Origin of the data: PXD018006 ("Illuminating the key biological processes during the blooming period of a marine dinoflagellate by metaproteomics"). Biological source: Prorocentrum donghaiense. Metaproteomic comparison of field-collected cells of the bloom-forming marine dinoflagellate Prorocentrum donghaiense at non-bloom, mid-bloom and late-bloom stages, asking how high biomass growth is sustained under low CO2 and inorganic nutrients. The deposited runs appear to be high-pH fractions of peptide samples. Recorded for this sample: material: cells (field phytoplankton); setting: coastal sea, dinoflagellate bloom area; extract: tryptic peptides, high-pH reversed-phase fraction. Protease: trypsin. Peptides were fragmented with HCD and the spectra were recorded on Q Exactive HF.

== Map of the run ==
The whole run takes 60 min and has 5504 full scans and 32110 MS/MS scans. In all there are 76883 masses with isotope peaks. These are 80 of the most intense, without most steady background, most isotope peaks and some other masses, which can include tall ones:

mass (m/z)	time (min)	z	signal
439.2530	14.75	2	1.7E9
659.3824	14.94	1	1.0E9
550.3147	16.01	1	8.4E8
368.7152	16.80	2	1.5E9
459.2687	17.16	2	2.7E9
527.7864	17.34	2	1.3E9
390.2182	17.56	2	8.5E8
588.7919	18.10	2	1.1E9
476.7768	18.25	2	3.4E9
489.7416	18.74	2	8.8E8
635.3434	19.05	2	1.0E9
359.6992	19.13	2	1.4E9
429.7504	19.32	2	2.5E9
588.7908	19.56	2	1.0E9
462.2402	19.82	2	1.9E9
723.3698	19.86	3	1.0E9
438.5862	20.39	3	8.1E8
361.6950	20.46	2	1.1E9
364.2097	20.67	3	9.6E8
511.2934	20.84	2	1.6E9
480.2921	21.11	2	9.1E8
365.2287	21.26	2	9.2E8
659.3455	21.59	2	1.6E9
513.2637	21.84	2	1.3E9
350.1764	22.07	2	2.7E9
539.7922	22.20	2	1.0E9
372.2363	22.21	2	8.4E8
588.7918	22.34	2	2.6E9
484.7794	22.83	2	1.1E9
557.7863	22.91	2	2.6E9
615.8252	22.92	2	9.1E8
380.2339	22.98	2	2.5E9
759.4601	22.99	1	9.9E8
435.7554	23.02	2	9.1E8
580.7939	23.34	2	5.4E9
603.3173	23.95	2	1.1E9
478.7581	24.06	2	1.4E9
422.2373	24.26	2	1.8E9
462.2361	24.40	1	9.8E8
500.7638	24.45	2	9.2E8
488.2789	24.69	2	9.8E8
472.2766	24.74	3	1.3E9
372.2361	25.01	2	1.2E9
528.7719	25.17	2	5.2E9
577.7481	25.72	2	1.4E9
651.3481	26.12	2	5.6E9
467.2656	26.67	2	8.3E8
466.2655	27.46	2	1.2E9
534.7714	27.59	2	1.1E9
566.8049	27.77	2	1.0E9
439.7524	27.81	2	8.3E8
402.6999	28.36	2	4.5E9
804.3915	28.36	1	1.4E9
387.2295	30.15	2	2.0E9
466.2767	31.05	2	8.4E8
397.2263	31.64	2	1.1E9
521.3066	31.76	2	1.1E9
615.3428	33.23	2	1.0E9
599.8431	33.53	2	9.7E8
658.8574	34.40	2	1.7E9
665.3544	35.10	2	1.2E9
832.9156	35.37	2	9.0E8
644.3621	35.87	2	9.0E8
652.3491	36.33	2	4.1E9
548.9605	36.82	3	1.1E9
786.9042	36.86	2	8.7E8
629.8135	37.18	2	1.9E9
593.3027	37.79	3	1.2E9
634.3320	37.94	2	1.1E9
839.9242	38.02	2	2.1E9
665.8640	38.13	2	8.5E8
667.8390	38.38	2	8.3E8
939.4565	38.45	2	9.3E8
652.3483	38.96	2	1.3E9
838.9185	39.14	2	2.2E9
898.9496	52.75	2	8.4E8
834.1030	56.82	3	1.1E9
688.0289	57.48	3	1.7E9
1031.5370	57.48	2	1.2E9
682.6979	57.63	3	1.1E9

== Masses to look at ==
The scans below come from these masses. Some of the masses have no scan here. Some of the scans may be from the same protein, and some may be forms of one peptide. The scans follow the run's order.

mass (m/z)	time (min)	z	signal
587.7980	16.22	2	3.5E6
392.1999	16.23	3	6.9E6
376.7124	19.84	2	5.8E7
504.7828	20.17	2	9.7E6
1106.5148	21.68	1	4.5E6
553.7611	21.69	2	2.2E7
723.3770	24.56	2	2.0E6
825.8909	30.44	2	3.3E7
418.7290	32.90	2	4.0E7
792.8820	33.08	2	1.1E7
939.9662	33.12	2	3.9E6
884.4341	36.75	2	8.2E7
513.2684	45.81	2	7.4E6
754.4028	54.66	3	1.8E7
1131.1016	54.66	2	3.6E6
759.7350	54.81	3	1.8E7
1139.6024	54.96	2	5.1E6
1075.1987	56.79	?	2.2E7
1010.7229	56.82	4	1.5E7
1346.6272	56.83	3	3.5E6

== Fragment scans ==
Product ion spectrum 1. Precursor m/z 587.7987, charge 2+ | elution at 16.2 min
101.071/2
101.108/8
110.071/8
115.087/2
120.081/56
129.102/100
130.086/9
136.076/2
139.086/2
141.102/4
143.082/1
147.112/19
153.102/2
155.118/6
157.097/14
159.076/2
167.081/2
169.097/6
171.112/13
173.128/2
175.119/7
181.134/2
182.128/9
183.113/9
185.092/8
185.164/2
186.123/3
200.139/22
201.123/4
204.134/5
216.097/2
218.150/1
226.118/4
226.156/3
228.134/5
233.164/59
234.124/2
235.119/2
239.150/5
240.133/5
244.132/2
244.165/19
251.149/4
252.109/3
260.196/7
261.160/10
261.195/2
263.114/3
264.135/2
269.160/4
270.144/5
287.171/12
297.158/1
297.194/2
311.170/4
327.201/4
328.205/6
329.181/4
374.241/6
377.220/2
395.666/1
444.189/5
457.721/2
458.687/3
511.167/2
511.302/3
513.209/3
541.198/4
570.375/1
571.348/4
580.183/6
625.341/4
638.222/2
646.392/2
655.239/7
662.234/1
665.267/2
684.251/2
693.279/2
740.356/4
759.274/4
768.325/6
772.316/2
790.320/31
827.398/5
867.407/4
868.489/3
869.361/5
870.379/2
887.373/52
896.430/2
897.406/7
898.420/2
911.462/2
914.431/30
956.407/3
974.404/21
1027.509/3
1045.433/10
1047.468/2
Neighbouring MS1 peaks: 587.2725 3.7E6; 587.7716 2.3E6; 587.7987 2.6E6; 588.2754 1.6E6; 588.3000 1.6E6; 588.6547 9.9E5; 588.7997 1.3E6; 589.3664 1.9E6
Call: FISSDNHNLK
Posterior probability: 99%
Source protein: Clathrin/coatomer adaptor adaptin-like N-terminal domain-containing protein (PCOR1329_LOCUS31873, A0ABN9SR62, Prorocentrum cordatum)
Peak assignments:
mz,ion
101.108,imm. K
110.071,imm. H
120.081,imm. F
129.102,y_1-H2O
130.086,y_1-NH3
147.112,y_1
233.164,a_2
260.196,y_2
261.160,b_2
374.241,y_3
457.721,y_8++
511.302,y_4
625.341,y_5
827.398,y_7
896.430,y_8-H2O
897.406,y_8-NH3
914.431,y_8
1027.509,y_9

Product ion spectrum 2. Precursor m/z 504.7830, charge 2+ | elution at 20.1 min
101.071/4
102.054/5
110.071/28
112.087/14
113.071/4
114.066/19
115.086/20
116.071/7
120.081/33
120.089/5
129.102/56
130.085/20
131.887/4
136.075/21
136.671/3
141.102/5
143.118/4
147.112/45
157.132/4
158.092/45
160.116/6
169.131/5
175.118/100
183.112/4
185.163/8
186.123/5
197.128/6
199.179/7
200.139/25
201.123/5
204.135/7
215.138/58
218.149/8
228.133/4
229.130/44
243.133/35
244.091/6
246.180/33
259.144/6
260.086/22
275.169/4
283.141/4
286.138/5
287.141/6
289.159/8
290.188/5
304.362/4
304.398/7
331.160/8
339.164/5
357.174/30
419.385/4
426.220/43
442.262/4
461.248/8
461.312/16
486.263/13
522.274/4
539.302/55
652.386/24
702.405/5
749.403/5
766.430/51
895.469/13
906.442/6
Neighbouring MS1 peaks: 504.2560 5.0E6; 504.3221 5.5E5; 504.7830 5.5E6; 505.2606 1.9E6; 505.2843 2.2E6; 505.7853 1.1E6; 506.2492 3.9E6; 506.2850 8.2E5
Call: LENILHNR
Posterior probability: 99%
Source protein: mitogen-activated protein kinase kinase (PCOR1329_LOCUS65431, A0ABN9WCT0, Prorocentrum cordatum)
Peak assignments:
mz,ion
102.054,imm. E
110.071,imm. H
112.087,imm. R-NH3
158.092,y_1-NH3
175.118,y_1
200.139,int(NI-CO)
215.138,a_2
228.133,int(NI)
243.133,b_2
244.091,int(EN)
289.159,y_2
339.164,b_3-H2O
357.174,b_3
426.220,y_3
522.274,y_4-NH3
539.302,y_4
652.386,y_5
749.403,y_6-NH3
766.430,y_6
895.469,y_7

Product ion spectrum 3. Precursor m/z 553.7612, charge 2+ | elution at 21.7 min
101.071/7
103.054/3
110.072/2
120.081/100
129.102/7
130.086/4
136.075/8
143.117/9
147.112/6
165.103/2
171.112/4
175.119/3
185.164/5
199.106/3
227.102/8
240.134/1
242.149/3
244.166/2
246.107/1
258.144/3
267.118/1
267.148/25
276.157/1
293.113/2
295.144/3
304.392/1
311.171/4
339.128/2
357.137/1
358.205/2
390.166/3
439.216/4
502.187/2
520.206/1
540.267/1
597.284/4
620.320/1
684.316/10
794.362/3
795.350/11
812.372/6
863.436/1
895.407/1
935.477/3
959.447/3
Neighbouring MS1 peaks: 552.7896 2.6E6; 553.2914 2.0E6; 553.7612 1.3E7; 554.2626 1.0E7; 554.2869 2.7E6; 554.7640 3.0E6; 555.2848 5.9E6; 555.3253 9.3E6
Call: FFQSGTYEK
Posterior probability: 99%
Source protein: Threonine synthase (PCOR1329_LOCUS5189, A0ABN9PT05, Prorocentrum cordatum)
Peak assignments:
mz,ion
101.071,imm. Q
120.081,imm. F
129.102,y_1-H2O
130.086,y_1-NH3
136.075,imm. Y
147.112,y_1
246.107,int(SGT)
258.144,y_2-H2O
267.148,a_2
276.157,y_2
293.113,int(YE)
295.144,b_2
439.216,y_3
540.267,y_4
597.284,y_5
684.316,y_6
794.362,y_7-H2O
795.350,y_7-NH3
812.372,y_7
959.447,y_8

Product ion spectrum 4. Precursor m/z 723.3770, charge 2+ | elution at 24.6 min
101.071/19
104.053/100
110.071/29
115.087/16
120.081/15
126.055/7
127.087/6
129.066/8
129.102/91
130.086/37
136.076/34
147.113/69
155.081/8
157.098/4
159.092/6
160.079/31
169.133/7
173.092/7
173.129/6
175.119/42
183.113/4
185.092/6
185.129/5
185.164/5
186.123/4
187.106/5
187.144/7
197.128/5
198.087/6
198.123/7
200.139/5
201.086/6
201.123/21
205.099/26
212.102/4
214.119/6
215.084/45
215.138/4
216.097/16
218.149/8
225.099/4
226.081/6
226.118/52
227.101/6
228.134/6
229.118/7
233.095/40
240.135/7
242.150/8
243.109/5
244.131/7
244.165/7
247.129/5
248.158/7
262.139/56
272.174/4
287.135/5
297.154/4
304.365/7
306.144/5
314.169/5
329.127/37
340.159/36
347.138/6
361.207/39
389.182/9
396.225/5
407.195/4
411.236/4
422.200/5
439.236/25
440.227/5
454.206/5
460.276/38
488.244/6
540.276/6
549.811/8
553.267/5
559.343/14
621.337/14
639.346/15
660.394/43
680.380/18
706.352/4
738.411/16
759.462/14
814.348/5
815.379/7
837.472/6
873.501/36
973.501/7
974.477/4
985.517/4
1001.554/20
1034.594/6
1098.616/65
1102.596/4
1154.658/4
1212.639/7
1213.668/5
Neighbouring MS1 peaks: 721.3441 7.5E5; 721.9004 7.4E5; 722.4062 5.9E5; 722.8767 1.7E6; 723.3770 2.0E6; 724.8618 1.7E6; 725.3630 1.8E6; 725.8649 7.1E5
Call: MTNPQNVTVVVDK isolated at M+1
Posterior probability: 99%
Source protein: Clathrin/coatomer adaptor adaptin-like N-terminal domain-containing protein (PCOR1329_LOCUS31873, A0ABN9SR62, Prorocentrum cordatum)
Peak assignments:
mz,ion
101.071,imm. Q
104.053,imm. M
129.102,y_1-H2O
130.086,y_1-NH3
147.113,y_1
173.129,int(VT-CO)
183.113,int(VT-H2O)
186.123,int(NV-CO)
198.087,int(TN-H2O)
198.123,int(PQ-CO)
201.123,int(VT)
205.099,a_2
212.102,int(NP)
214.119,int(NV)
215.084,b_2-H2O
216.097,int(TN)
226.118,int(PQ)
233.095,b_2
243.109,int(QN)
244.131,y_2-H2O
262.139,y_2
314.169,int(VVD)
329.127,b_3-H2O
340.159,int(NPQ)
347.138,b_3
361.207,y_3
454.206,int(NPQN)
460.276,y_4
540.276,int(PQNVT)
549.811,y_10++
559.343,y_5
639.346,int(PQNVTV)
660.394,y_6
759.462,y_7
873.501,y_8
1001.554,y_9
1098.616,y_10

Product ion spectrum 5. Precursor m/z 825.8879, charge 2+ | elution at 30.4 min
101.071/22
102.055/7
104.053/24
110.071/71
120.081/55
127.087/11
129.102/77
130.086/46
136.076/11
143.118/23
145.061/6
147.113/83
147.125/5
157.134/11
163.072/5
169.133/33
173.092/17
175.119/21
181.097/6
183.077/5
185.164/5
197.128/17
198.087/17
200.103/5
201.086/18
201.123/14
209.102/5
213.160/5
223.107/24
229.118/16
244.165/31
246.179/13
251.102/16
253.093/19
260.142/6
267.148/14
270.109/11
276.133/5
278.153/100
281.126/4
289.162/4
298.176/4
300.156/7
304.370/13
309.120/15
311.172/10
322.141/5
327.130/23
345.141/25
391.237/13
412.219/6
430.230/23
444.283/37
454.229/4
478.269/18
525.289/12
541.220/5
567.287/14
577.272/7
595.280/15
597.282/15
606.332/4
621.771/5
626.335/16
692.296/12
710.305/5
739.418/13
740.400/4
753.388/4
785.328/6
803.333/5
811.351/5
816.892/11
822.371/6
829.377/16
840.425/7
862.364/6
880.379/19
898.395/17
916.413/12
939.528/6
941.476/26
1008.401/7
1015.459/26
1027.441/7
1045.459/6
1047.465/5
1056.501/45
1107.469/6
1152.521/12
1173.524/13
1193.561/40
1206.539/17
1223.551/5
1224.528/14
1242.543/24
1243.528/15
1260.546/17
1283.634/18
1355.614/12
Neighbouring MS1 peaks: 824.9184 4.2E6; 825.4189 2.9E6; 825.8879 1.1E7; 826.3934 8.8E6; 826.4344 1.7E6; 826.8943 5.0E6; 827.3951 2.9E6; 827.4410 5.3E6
Call: EASGIHDTSFQSIMK
Posterior probability: 75%
Alternative assignments: something unlisted, 25%
Peak assignments:
mz,ion
101.071,imm. Q
102.055,a_1
104.053,imm. M
110.071,imm. H
120.081,imm. F
129.102,y_1-H2O
130.086,y_1-NH3
145.061,int(SG)
147.113,y_1
173.092,a_2
183.077,b_2-H2O
201.086,b_2
201.123,int(SI)
253.093,int(HD)
260.142,y_2-H2O
270.109,b_3-H2O
276.133,int(FQ)
278.153,y_2
327.130,b_4-H2O
345.141,b_4
391.237,y_3
478.269,y_4
567.287,a_6
577.272,b_6-H2O
595.280,b_6
597.282,y_10++
606.332,y_5
621.771,b_12-H2O++
692.296,b_7-H2O
710.305,b_7
753.388,y_6
811.351,b_8
816.892,parent-H2O++
840.425,y_7
880.379,b_9-H2O
898.395,b_9
941.476,y_8
1027.441,b_10-H2O
1045.459,b_10
1056.501,y_9
1173.524,b_11
1193.561,y_10
1242.543,b_12-H2O
1243.528,b_12-NH3
1260.546,b_12
1355.614,b_13-H2O

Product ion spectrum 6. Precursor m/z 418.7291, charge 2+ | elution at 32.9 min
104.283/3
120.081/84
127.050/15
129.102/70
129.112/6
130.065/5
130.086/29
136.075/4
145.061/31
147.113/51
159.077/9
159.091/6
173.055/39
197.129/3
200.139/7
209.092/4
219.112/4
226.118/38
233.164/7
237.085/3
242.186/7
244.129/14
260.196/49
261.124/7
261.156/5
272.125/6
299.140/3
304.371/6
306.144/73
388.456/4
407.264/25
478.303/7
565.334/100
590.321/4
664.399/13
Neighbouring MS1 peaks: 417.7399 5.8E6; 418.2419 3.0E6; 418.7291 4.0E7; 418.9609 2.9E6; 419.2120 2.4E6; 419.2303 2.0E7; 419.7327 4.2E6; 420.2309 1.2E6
Call: DGVSAFLK
Posterior probability: 99%
Source protein: Phospholipase B-like (PCOR1329_LOCUS2468, A0ABN9PJ45, Prorocentrum cordatum)
Peak assignments:
mz,ion
120.081,imm. F
129.102,y_1-H2O
130.086,y_1-NH3
145.061,a_2
147.113,y_1
159.077,int(SA)
173.055,b_2
219.112,int(AF)
242.186,y_2-H2O
244.129,a_3
260.196,y_2
272.125,b_3
306.144,int(SAF)
407.264,y_3
478.303,y_4
565.334,y_5
664.399,y_6

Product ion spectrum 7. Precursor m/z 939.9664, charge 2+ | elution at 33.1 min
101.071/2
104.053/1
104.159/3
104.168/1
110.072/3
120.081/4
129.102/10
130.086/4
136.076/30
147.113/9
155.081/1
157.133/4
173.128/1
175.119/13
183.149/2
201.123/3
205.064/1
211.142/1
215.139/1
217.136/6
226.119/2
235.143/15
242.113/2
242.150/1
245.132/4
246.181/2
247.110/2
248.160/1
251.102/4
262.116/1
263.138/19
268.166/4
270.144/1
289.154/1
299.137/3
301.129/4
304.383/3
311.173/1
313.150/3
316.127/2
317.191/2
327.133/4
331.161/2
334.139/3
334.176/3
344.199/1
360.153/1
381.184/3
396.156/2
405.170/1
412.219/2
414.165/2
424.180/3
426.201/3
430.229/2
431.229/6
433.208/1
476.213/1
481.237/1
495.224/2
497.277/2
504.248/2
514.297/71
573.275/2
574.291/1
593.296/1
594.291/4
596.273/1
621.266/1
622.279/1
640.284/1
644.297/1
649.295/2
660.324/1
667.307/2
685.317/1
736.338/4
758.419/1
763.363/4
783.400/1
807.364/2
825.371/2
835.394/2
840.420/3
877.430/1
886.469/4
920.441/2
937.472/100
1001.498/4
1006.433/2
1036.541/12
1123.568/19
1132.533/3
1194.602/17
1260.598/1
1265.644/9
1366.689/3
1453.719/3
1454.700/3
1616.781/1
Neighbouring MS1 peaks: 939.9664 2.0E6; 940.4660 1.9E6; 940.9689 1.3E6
Call: VYYSTASAVPGGPDPLER
Posterior probability: 65%
Alternative assignments: VYYSTSAAVPGGPDPLER, 10%; something unlisted, 25%
These differ by one swap of neighbours.
Peak assignments (first sequence):
mz,ion
136.076,imm. Y
155.081,int(PG)
175.119,y_1
183.149,int(PL-CO)
211.142,int(PL)
235.143,a_2
251.102,int(YS)
263.138,b_2
268.166,int(AVP)
299.137,int(YY-CO)
311.173,int(VPGG)
327.133,int(YY)
331.161,int(TASA)
396.156,int(YYS-H2O)
414.165,int(YYS)
424.180,int(PGGPD)
426.201,b_3
495.224,b_4-H2O
514.297,y_4
596.273,b_5-H2O
667.307,b_6-H2O
685.317,b_6
783.400,y_7
825.371,b_8-H2O
840.420,y_8
920.441,y_9-NH3
937.472,y_9
1036.541,y_10
1194.602,y_12
1265.644,y_13
1366.689,y_14
1453.719,y_15
1616.781,y_16

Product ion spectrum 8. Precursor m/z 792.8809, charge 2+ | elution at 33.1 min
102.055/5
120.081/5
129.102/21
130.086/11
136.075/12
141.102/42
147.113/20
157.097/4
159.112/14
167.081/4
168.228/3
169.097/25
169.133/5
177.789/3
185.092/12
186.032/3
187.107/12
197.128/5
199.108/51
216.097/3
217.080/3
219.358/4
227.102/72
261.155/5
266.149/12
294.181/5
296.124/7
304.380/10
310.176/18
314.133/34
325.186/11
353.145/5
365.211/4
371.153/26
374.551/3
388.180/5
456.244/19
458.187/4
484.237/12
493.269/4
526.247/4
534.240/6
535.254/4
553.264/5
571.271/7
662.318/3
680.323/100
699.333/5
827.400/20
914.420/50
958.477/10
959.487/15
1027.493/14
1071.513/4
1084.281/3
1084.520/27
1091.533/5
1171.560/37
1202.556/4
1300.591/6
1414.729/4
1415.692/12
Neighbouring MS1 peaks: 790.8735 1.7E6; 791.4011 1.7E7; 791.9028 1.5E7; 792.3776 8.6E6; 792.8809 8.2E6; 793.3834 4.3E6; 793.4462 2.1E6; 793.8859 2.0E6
Call: VSPESGISFPGSEYK isolated at M+1
Posterior probability: 99%
Source protein: mitogen-activated protein kinase kinase (PCOR1329_LOCUS65431, A0ABN9WCT0, Prorocentrum cordatum)
Peak assignments:
mz,ion
102.055,imm. E
120.081,imm. F
129.102,y_1-H2O
130.086,y_1-NH3
136.075,imm. Y
147.113,y_1
157.097,int(SP-CO)
159.112,a_2
167.081,int(SP-H2O)
169.097,b_2-H2O
185.092,int(SP)
187.107,b_2
199.108,int(PE-CO)
217.080,int(ES)
227.102,int(PE)
266.149,b_3-H2O
296.124,int(SPE-H2O)
310.176,y_2
314.133,int(SPE)
371.153,int(PESG)
484.237,int(PESGI)
526.247,y_4
571.271,int(PESGIS)
662.318,y_6-H2O
680.323,y_6
699.333,y_13++
827.400,y_7
914.420,y_8
1027.493,y_9
1084.520,y_10
1171.560,y_11
1300.591,y_12

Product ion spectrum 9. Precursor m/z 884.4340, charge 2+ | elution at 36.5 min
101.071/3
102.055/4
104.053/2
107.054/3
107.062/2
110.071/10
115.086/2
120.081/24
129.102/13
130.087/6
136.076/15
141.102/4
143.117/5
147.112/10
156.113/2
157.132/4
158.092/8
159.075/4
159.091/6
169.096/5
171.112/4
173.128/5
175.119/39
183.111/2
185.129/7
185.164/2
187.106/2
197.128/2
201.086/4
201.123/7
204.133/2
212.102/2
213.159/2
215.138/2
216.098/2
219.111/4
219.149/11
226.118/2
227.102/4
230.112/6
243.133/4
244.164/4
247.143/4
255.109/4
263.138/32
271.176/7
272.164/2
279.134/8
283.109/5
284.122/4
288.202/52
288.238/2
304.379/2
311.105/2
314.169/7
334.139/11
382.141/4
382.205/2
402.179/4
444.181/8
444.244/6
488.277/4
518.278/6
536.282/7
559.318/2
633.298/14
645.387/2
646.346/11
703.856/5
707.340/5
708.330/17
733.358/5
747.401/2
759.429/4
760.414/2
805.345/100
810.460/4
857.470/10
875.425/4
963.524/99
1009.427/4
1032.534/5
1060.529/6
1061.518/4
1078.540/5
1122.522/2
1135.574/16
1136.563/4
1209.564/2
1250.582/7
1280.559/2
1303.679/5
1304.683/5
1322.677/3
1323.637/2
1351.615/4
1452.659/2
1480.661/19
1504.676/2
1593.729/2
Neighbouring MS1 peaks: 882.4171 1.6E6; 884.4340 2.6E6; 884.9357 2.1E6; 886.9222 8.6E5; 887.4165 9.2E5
Call: VFDRDGN(deam)GFISAAELR
Posterior probability: 99%
Source protein: Calmodulin (A0A860MXI6, Prorocentrum micans)
Peak assignments:
mz,ion
102.055,imm. E
120.081,imm. F
158.092,y_1-NH3
159.075,int(SA)
173.128,int(IS-CO)
175.119,y_1
183.111,int(IS-H2O)
201.086,int(AE)
201.123,int(IS)
212.102,int(SAA-H2O)
215.138,int(EL-CO)
219.149,a_2
230.112,int(SAA)
243.133,int(EL)
247.143,b_2
271.176,y_2-NH3
288.202,y_2
314.169,int(AEL)
444.181,int(DRDG)
488.277,y_4
518.278,b_4
559.318,y_5
633.298,b_5
646.346,y_6
703.856,y_13++
759.429,y_7
805.345,b_7
875.425,parent-H2O++
963.524,y_9
1009.427,b_9
1060.529,y_10-H2O
1061.518,y_10-NH3
1078.540,y_10
1122.522,b_10
1135.574,y_11
1209.564,b_11
1250.582,y_12
1351.615,b_13
1480.661,b_14
1504.676,y_14-NH3
1593.729,b_15

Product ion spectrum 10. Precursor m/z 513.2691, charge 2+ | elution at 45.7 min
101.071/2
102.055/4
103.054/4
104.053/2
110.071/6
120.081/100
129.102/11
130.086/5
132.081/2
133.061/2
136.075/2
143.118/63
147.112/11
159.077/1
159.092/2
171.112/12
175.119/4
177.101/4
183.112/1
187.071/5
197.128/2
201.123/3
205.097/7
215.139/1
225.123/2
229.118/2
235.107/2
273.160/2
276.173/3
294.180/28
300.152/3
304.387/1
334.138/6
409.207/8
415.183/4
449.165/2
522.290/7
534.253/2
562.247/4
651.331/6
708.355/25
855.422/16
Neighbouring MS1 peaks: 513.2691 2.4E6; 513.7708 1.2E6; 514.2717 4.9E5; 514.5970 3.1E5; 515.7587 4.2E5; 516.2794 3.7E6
Call: GLFGELDFK
Posterior probability: 99%
Source protein: Threonine synthase (PCOR1329_LOCUS5189, A0ABN9PT05, Prorocentrum cordatum)
Peak assignments:
mz,ion
102.055,imm. E
120.081,imm. F
129.102,y_1-H2O
130.086,y_1-NH3
143.118,a_2
147.112,y_1
159.077,int(GE-CO)
171.112,b_2
177.101,int(FG-CO)
187.071,int(GE)
201.123,int(LD-CO)
205.097,int(FG)
229.118,int(LD)
294.180,y_2
300.152,int(GEL)
334.138,int(FGE)
409.207,y_3
415.183,int(GELD)
522.290,y_4
651.331,y_5
708.355,y_6
855.422,y_7

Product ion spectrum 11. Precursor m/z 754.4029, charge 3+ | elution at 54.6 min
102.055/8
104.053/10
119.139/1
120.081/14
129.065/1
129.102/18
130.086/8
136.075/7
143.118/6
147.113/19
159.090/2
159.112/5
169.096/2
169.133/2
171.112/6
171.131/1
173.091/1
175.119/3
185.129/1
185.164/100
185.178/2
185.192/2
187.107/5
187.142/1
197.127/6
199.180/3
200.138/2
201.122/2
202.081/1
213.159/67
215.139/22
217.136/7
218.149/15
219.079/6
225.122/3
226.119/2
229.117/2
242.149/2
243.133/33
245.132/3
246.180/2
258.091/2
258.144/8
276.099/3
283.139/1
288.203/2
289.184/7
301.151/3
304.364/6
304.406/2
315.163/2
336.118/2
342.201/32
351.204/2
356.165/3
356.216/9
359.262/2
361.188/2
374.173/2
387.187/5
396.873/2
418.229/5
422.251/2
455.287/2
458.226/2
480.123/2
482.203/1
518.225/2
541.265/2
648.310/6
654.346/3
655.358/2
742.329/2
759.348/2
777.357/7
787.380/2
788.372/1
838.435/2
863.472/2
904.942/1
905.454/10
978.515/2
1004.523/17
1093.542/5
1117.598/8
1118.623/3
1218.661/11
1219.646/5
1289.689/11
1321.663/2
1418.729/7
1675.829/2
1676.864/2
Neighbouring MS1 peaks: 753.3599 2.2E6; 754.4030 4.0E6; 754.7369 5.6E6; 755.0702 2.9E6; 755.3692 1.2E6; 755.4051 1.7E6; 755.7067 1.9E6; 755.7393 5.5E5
Call: VLELMSGLEATIVKETEEAAK
Posterior probability: 99%
Source protein: Uncharacterized protein (PCOR1329_LOCUS38386, A0ABN9TEM3, Prorocentrum cordatum)
Peak assignments:
mz,ion
102.055,imm. E
104.053,imm. M
129.102,y_1-H2O
130.086,y_1-NH3
143.118,int(GL-CO)
147.113,y_1
171.112,int(GL)
173.091,int(AT)
185.164,a_2
187.142,int(TI-CO)
197.127,int(TI-H2O)
200.138,y_2-H2O
201.122,y_2-NH3
213.159,b_2
215.139,int(TI)
217.136,int(LM-CO)
218.149,y_2
219.079,int(MS)
225.122,int(LE-H2O)
243.133,int(LE)
245.132,int(LM)
258.091,int(MSG-H2O)
258.144,int(KE)
276.099,int(MSG)
289.184,y_3
342.201,b_3
356.165,int(ELM-H2O)
356.216,int(LEL)
374.173,int(ELM)
387.187,int(SGLE)
418.229,y_4
455.287,b_4
648.310,y_6
759.348,y_7-H2O
777.357,y_7
838.435,y_16++
905.454,y_8
1004.523,y_9
1117.598,y_10
1218.661,y_11
1289.689,y_12
1418.729,y_13

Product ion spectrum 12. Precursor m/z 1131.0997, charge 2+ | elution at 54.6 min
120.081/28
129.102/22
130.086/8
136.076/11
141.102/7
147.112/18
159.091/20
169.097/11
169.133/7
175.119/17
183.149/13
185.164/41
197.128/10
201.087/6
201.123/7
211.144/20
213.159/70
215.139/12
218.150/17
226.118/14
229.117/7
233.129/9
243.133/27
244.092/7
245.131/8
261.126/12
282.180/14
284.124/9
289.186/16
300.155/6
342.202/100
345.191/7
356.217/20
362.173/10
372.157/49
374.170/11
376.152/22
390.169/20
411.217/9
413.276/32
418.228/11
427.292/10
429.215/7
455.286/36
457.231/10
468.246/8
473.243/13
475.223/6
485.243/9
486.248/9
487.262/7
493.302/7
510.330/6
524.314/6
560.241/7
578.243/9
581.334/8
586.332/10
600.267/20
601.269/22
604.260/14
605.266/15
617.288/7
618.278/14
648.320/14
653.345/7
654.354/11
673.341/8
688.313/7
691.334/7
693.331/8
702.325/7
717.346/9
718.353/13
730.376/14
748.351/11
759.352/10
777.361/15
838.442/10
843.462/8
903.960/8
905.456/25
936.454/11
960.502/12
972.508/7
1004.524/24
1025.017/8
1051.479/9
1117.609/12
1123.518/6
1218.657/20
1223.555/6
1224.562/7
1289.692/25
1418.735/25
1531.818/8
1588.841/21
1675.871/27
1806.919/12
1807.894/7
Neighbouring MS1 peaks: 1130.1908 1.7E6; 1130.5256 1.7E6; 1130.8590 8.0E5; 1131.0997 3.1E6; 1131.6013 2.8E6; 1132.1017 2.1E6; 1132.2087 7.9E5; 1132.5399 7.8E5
The same neutral mass as scan 11, at another charge and at about the same time. Recurring here: scan 11's y_7, y_8, y_9, y_10, y_11, y_12, y_13 and y_16++.
Call: VLELMSGLEATIVKETEEAAK
Posterior probability: 99%
Source protein: Uncharacterized protein (PCOR1329_LOCUS38386, A0ABN9TEM3, Prorocentrum cordatum)
Peak assignments:
mz,ion
129.102,y_1-H2O
130.086,y_1-NH3
147.112,y_1
185.164,a_2
197.128,int(TI-H2O)
201.087,int(EA)
201.123,y_2-NH3
213.159,b_2
215.139,int(TI)
218.150,y_2
243.133,int(LE)
245.131,int(LM)
289.186,y_3
300.155,int(GLE)
342.202,b_3
356.217,int(LEL)
418.228,y_4
427.292,a_4
455.286,b_4
586.332,b_5
648.320,y_6
730.376,b_7
759.352,y_7-H2O
777.361,y_7
838.442,y_16++
843.462,b_8
903.960,y_17++
905.456,y_8
960.502,y_18++
972.508,b_9
1004.524,y_9
1025.017,y_19++
1117.609,y_10
1218.657,y_11
1289.692,y_12
1418.735,y_13
1531.818,y_14
1588.841,y_15
1675.871,y_16
1806.919,y_17

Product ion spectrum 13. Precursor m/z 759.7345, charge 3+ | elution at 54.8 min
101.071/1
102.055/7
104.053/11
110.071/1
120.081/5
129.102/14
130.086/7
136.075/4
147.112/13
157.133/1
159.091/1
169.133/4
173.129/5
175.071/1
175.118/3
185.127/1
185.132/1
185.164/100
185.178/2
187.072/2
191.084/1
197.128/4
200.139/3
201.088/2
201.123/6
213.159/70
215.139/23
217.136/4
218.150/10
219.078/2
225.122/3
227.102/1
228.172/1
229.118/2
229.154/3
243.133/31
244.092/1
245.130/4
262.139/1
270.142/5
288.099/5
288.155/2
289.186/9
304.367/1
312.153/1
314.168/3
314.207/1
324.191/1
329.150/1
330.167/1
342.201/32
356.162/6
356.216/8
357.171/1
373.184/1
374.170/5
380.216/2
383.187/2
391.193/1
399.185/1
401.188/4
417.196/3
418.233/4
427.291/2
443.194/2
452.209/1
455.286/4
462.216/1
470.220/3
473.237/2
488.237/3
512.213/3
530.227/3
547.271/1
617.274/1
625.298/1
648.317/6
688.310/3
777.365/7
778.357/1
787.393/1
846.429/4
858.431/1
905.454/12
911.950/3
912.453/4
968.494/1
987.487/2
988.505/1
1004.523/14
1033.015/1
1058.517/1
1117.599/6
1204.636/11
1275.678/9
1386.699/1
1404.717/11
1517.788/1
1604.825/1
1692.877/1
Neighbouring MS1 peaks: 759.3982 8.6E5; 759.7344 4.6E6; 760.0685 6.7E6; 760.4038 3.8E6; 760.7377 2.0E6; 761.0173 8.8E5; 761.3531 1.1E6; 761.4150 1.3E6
Compared with scan 11, this peptide measures about 15.99 Da heavier. Recurring here: scan 11's y_2, y_3, y_4, y_6, y_7, y_8, y_9 and y_10.
Call: VLELM(ox)SGLEATIVKETEEAAK
Posterior probability: 99%
Source protein: Uncharacterized protein (PCOR1329_LOCUS38386, A0ABN9TEM3, Prorocentrum cordatum)
Peak assignments:
mz,ion
102.055,imm. E
104.053,imm. M
129.102,y_1-H2O
130.086,y_1-NH3
147.112,y_1
185.164,a_2
197.128,int(TI-H2O)
200.139,y_2-H2O
201.088,int(EA)
201.123,y_2-NH3
213.159,b_2
215.139,int(TI)
218.150,y_2
225.122,int(LE-H2O)
228.172,int(VK)
243.133,int(LE)
289.186,y_3
314.168,int(LEA)
314.207,a_3
324.191,b_3-H2O
342.201,b_3
356.216,int(LEL)
418.233,y_4
427.291,a_4
455.286,b_4
488.237,int(KETE)
547.271,y_5
648.317,y_6
777.365,y_7
905.454,y_8
911.950,y_17++
912.453,y_17++ M+1
968.494,y_18++
987.487,y_9-NH3
988.505,b_9
1004.523,y_9
1033.015,y_19++
1117.599,y_10

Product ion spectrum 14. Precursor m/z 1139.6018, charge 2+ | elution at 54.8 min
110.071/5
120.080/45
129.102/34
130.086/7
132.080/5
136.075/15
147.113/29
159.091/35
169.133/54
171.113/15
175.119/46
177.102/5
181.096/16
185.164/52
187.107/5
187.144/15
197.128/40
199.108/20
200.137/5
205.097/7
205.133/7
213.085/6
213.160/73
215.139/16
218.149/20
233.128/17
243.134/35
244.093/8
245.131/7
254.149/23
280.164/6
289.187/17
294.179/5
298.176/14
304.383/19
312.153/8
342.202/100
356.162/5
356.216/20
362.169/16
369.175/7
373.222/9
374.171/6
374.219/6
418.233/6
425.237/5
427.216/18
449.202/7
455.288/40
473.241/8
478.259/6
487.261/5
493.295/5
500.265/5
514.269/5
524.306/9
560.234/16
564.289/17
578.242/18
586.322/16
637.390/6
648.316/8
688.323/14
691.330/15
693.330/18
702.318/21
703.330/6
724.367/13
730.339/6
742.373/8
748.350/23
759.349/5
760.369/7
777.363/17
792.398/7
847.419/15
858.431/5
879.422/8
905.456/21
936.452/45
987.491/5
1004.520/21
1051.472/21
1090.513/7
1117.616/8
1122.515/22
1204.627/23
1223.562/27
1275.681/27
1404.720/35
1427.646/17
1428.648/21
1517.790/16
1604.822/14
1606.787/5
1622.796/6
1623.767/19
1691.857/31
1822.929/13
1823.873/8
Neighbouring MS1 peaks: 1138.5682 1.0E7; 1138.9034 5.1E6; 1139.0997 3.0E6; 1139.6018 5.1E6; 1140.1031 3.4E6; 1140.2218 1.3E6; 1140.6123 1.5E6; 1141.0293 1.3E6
Call: VLELM(ox)SGLEATIVKETEEAAK isolated at M+1
Posterior probability: 99%
Source protein: Uncharacterized protein (PCOR1329_LOCUS38386, A0ABN9TEM3, Prorocentrum cordatum)
Peak assignments:
mz,ion
129.102,y_1-H2O
130.086,y_1-NH3
147.113,y_1
185.164,a_2
200.137,y_2-H2O
213.160,b_2
218.149,y_2
289.187,y_3
342.202,b_3
356.216,int(LEL)
418.233,y_4
455.288,b_4
648.316,y_6
759.349,y_7-H2O
777.363,y_7
905.456,y_8
987.491,y_9-NH3
1004.520,y_9
1117.616,y_10
1822.929,y_17

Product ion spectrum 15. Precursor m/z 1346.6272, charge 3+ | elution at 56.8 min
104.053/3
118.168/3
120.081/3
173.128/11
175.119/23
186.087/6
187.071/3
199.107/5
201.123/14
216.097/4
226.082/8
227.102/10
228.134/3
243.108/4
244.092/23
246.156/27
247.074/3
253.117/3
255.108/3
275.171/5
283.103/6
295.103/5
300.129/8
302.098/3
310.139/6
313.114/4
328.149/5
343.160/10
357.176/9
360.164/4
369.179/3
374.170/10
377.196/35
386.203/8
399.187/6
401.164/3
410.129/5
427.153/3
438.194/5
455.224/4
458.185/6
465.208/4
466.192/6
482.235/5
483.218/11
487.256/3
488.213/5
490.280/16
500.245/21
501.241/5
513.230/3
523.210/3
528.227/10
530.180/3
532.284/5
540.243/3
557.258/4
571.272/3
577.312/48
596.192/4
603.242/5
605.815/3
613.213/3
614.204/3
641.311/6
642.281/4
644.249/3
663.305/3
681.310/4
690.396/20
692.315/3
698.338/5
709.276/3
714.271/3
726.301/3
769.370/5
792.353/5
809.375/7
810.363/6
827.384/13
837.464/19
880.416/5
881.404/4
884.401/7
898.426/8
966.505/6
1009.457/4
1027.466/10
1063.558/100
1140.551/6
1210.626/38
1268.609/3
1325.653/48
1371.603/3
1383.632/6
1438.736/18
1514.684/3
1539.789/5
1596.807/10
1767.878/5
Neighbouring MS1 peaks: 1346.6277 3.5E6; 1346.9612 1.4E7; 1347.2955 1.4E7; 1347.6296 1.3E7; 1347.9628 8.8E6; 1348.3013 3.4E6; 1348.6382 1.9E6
Call: SLGQNPTEAELQDMINEVDADGNGTIDFPEFLSLMAR
Posterior probability: 99%
Source protein: Calmodulin (A0A860MXI6, Prorocentrum micans)
Peak assignments:
mz,ion
104.053,imm. M
120.081,imm. F
173.128,a_2
175.119,y_1
186.087,int(GQ)
187.071,int(DA)
199.107,int(PT)
201.123,b_2
216.097,int(QD-CO)
227.102,int(PE)
228.134,int(IN)
243.108,int(QN)
244.092,int(QD)
246.156,y_2
247.074,int(DM)
300.129,int(GQN)
302.098,int(DAD)
310.139,int(PTE-H2O)
328.149,int(PTE)
343.160,int(NEV)
357.176,int(LQD)
369.179,b_4-NH3
374.170,int(FPE)
377.196,y_3
386.203,b_4
399.187,int(PTEA)
401.164,int(VDAD)
458.185,int(NEVD)
482.235,b_5-H2O
483.218,b_5-NH3
487.256,int(PEFL)
488.213,int(LQDM)
490.280,y_4
500.245,b_5
528.227,int(PTEAE)
532.284,y_9++
577.312,y_5
605.815,y_10++
641.311,int(PTEAEL)
690.396,y_6
809.375,b_8-H2O
810.363,b_8-NH3
827.384,b_8
837.464,y_7
880.416,b_9-H2O
881.404,b_9-NH3
898.426,b_9
966.505,y_8
1009.457,b_10-H2O
1027.466,b_10
1063.558,y_9
1140.551,b_11
1210.626,y_10
1268.609,b_12
1325.653,y_11
1383.632,b_13
1438.736,y_12
1514.684,b_14
1539.789,y_13
1596.807,y_14
1767.878,y_16

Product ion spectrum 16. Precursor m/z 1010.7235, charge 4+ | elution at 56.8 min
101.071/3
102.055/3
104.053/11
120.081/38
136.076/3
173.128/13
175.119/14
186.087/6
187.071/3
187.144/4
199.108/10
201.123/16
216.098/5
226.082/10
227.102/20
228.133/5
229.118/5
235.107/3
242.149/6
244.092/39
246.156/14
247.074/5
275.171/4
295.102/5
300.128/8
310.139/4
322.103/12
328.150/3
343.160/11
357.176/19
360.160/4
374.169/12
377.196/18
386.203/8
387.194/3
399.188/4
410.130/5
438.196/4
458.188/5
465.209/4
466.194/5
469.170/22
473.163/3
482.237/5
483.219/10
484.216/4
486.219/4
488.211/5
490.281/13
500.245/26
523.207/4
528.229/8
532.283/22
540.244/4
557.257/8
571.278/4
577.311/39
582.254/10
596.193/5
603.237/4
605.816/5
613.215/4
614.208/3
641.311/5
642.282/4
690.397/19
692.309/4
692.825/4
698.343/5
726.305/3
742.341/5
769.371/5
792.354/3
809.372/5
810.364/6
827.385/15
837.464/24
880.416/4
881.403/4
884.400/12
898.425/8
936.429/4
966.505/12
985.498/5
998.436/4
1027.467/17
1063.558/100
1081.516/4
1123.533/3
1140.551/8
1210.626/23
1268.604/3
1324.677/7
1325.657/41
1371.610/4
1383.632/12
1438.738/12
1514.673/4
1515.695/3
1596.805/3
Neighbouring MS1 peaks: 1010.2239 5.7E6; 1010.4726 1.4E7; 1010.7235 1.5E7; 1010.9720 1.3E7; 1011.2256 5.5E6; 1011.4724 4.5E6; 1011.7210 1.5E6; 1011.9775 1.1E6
Call: SLGQNPTEAELQDMINEVDADGN(deam)GTIDFPEFLSLMAR isolated at M+1
Posterior probability: 40%
Alternative assignments: SLGQNPTEAELQDMINEVDADGNGTIDFPEFLSLMAR isolated at M+2, 35%; SLGQNPTEAELQDMIN(deam)EVDADGNGTIDFPEFLSLMAR isolated at M+1, 10%
Either deamidation, or the instrument picked a heavier isotope.
Source protein: Calmodulin (A0A860MXI6, Prorocentrum micans)
Peak assignments (first sequence):
mz,ion
101.071,imm. Q
102.055,imm. E
104.053,imm. M
120.081,imm. F
173.128,a_2
175.119,y_1
186.087,int(GQ)
187.071,int(DA)
199.108,int(PT)
201.123,b_2
216.098,int(QD-CO)
227.102,int(PE)
228.133,int(IN)
229.118,int(EV)
242.149,int(LQ)
244.092,int(QD)
246.156,y_2
247.074,int(DM)
300.128,int(GQN)
310.139,int(PTE-H2O)
328.150,int(PTE)
343.160,int(NEV)
357.176,int(LQD)
360.160,int(DMI)
374.169,int(FPE)
377.196,y_3
386.203,b_4
399.188,int(PTEA)
458.188,int(NEVD)
482.237,b_5-H2O
483.219,b_5-NH3
486.219,int(ELQD)
490.281,y_4
500.245,b_5
528.229,int(PTEAE)
532.283,y_9++
577.311,y_5
605.816,y_10++
641.311,int(PTEAEL)
690.397,y_6
698.343,b_7
809.372,b_8-H2O
810.364,b_8-NH3
827.385,b_8
837.464,y_7
880.416,b_9-H2O
881.403,b_9-NH3
898.425,b_9
966.505,y_8
1027.467,b_10
1063.558,y_9
1123.533,b_11-NH3
1140.551,b_11
1210.626,y_10
1268.604,b_12
1325.657,y_11
1383.632,b_13
1438.738,y_12
1514.673,b_14
1596.805,y_14

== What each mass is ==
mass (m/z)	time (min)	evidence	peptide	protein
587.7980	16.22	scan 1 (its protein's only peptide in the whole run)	FISSDNHNLK	Clathrin/coatomer adaptor adaptin-like N-terminal domain-containing protein (A0ABN9SR62) (rests on one peptide)
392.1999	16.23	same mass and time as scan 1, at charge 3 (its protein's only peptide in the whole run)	FISSDNHNLK	Clathrin/coatomer adaptor adaptin-like N-terminal domain-containing protein (A0ABN9SR62) (rests on one peptide)
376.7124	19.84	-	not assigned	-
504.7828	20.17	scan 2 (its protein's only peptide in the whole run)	LENILHNR	mitogen-activated protein kinase kinase (A0ABN9WCT0) (rests on one peptide)
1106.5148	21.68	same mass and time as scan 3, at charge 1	FFQSGTYEK	Threonine synthase (A0ABN9PT05)
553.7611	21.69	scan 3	FFQSGTYEK	Threonine synthase (A0ABN9PT05)
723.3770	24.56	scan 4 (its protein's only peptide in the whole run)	MTNPQNVTVVVDK isolated at M+1	Clathrin/coatomer adaptor adaptin-like N-terminal domain-containing protein (A0ABN9SR62) (rests on one peptide)
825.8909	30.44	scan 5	EASGIHDTSFQSIMK (uncertain)	-
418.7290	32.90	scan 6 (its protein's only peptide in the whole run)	DGVSAFLK	Phospholipase B-like (A0ABN9PJ45) (rests on one peptide)
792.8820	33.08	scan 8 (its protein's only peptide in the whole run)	VSPESGISFPGSEYK isolated at M+1	mitogen-activated protein kinase kinase (A0ABN9WCT0) (rests on one peptide)
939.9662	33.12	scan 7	VYYSTASAVPGGPDPLER (uncertain)	-
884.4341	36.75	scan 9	VFDRDGN(deam)GFISAAELR	Calmodulin (A0A860MXI6)
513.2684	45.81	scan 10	GLFGELDFK	Threonine synthase (A0ABN9PT05)
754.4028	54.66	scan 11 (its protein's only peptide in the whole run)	VLELMSGLEATIVKETEEAAK	Uncharacterized protein (A0ABN9TEM3) (rests on one peptide)
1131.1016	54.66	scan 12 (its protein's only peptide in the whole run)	VLELMSGLEATIVKETEEAAK	Uncharacterized protein (A0ABN9TEM3) (rests on one peptide)
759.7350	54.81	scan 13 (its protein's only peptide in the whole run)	VLELM(ox)SGLEATIVKETEEAAK	Uncharacterized protein (A0ABN9TEM3) (rests on one peptide)
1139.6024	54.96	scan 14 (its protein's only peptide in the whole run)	VLELM(ox)SGLEATIVKETEEAAK isolated at M+1	Uncharacterized protein (A0ABN9TEM3) (rests on one peptide)
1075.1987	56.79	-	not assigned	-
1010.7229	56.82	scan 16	SLGQNPTEAELQDMINEVDADGN(deam)GTIDFPEFLSLMAR isolated at M+1 (uncertain)	Calmodulin (A0A860MXI6)
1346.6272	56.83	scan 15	SLGQNPTEAELQDMINEVDADGNGTIDFPEFLSLMAR	Calmodulin (A0A860MXI6)

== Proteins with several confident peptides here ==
- Scans 1 and 4: 2 peptides of Clathrin/coatomer adaptor adaptin-like N-terminal domain-containing protein (PCOR1329_LOCUS31873, A0ABN9SR62, Prorocentrum cordatum). These scans cover residues 275-284 and 331-343 of its 371 residues.
- Scans 2 and 8: 2 peptides of mitogen-activated protein kinase kinase (PCOR1329_LOCUS65431, A0ABN9WCT0, Prorocentrum cordatum). These scans cover residues 20-34 and 173-180 of its 320 residues.
- Scans 3 and 10: 2 peptides of Threonine synthase (PCOR1329_LOCUS5189, A0ABN9PT05, Prorocentrum cordatum). These scans cover residues 52-60 and 139-147 of its 521 residues.
- Scans 9, 15 and 16: 2 peptides of Calmodulin (A0A860MXI6, Prorocentrum micans). These scans cover residues 39-75 and 92-107 of its 149 residues.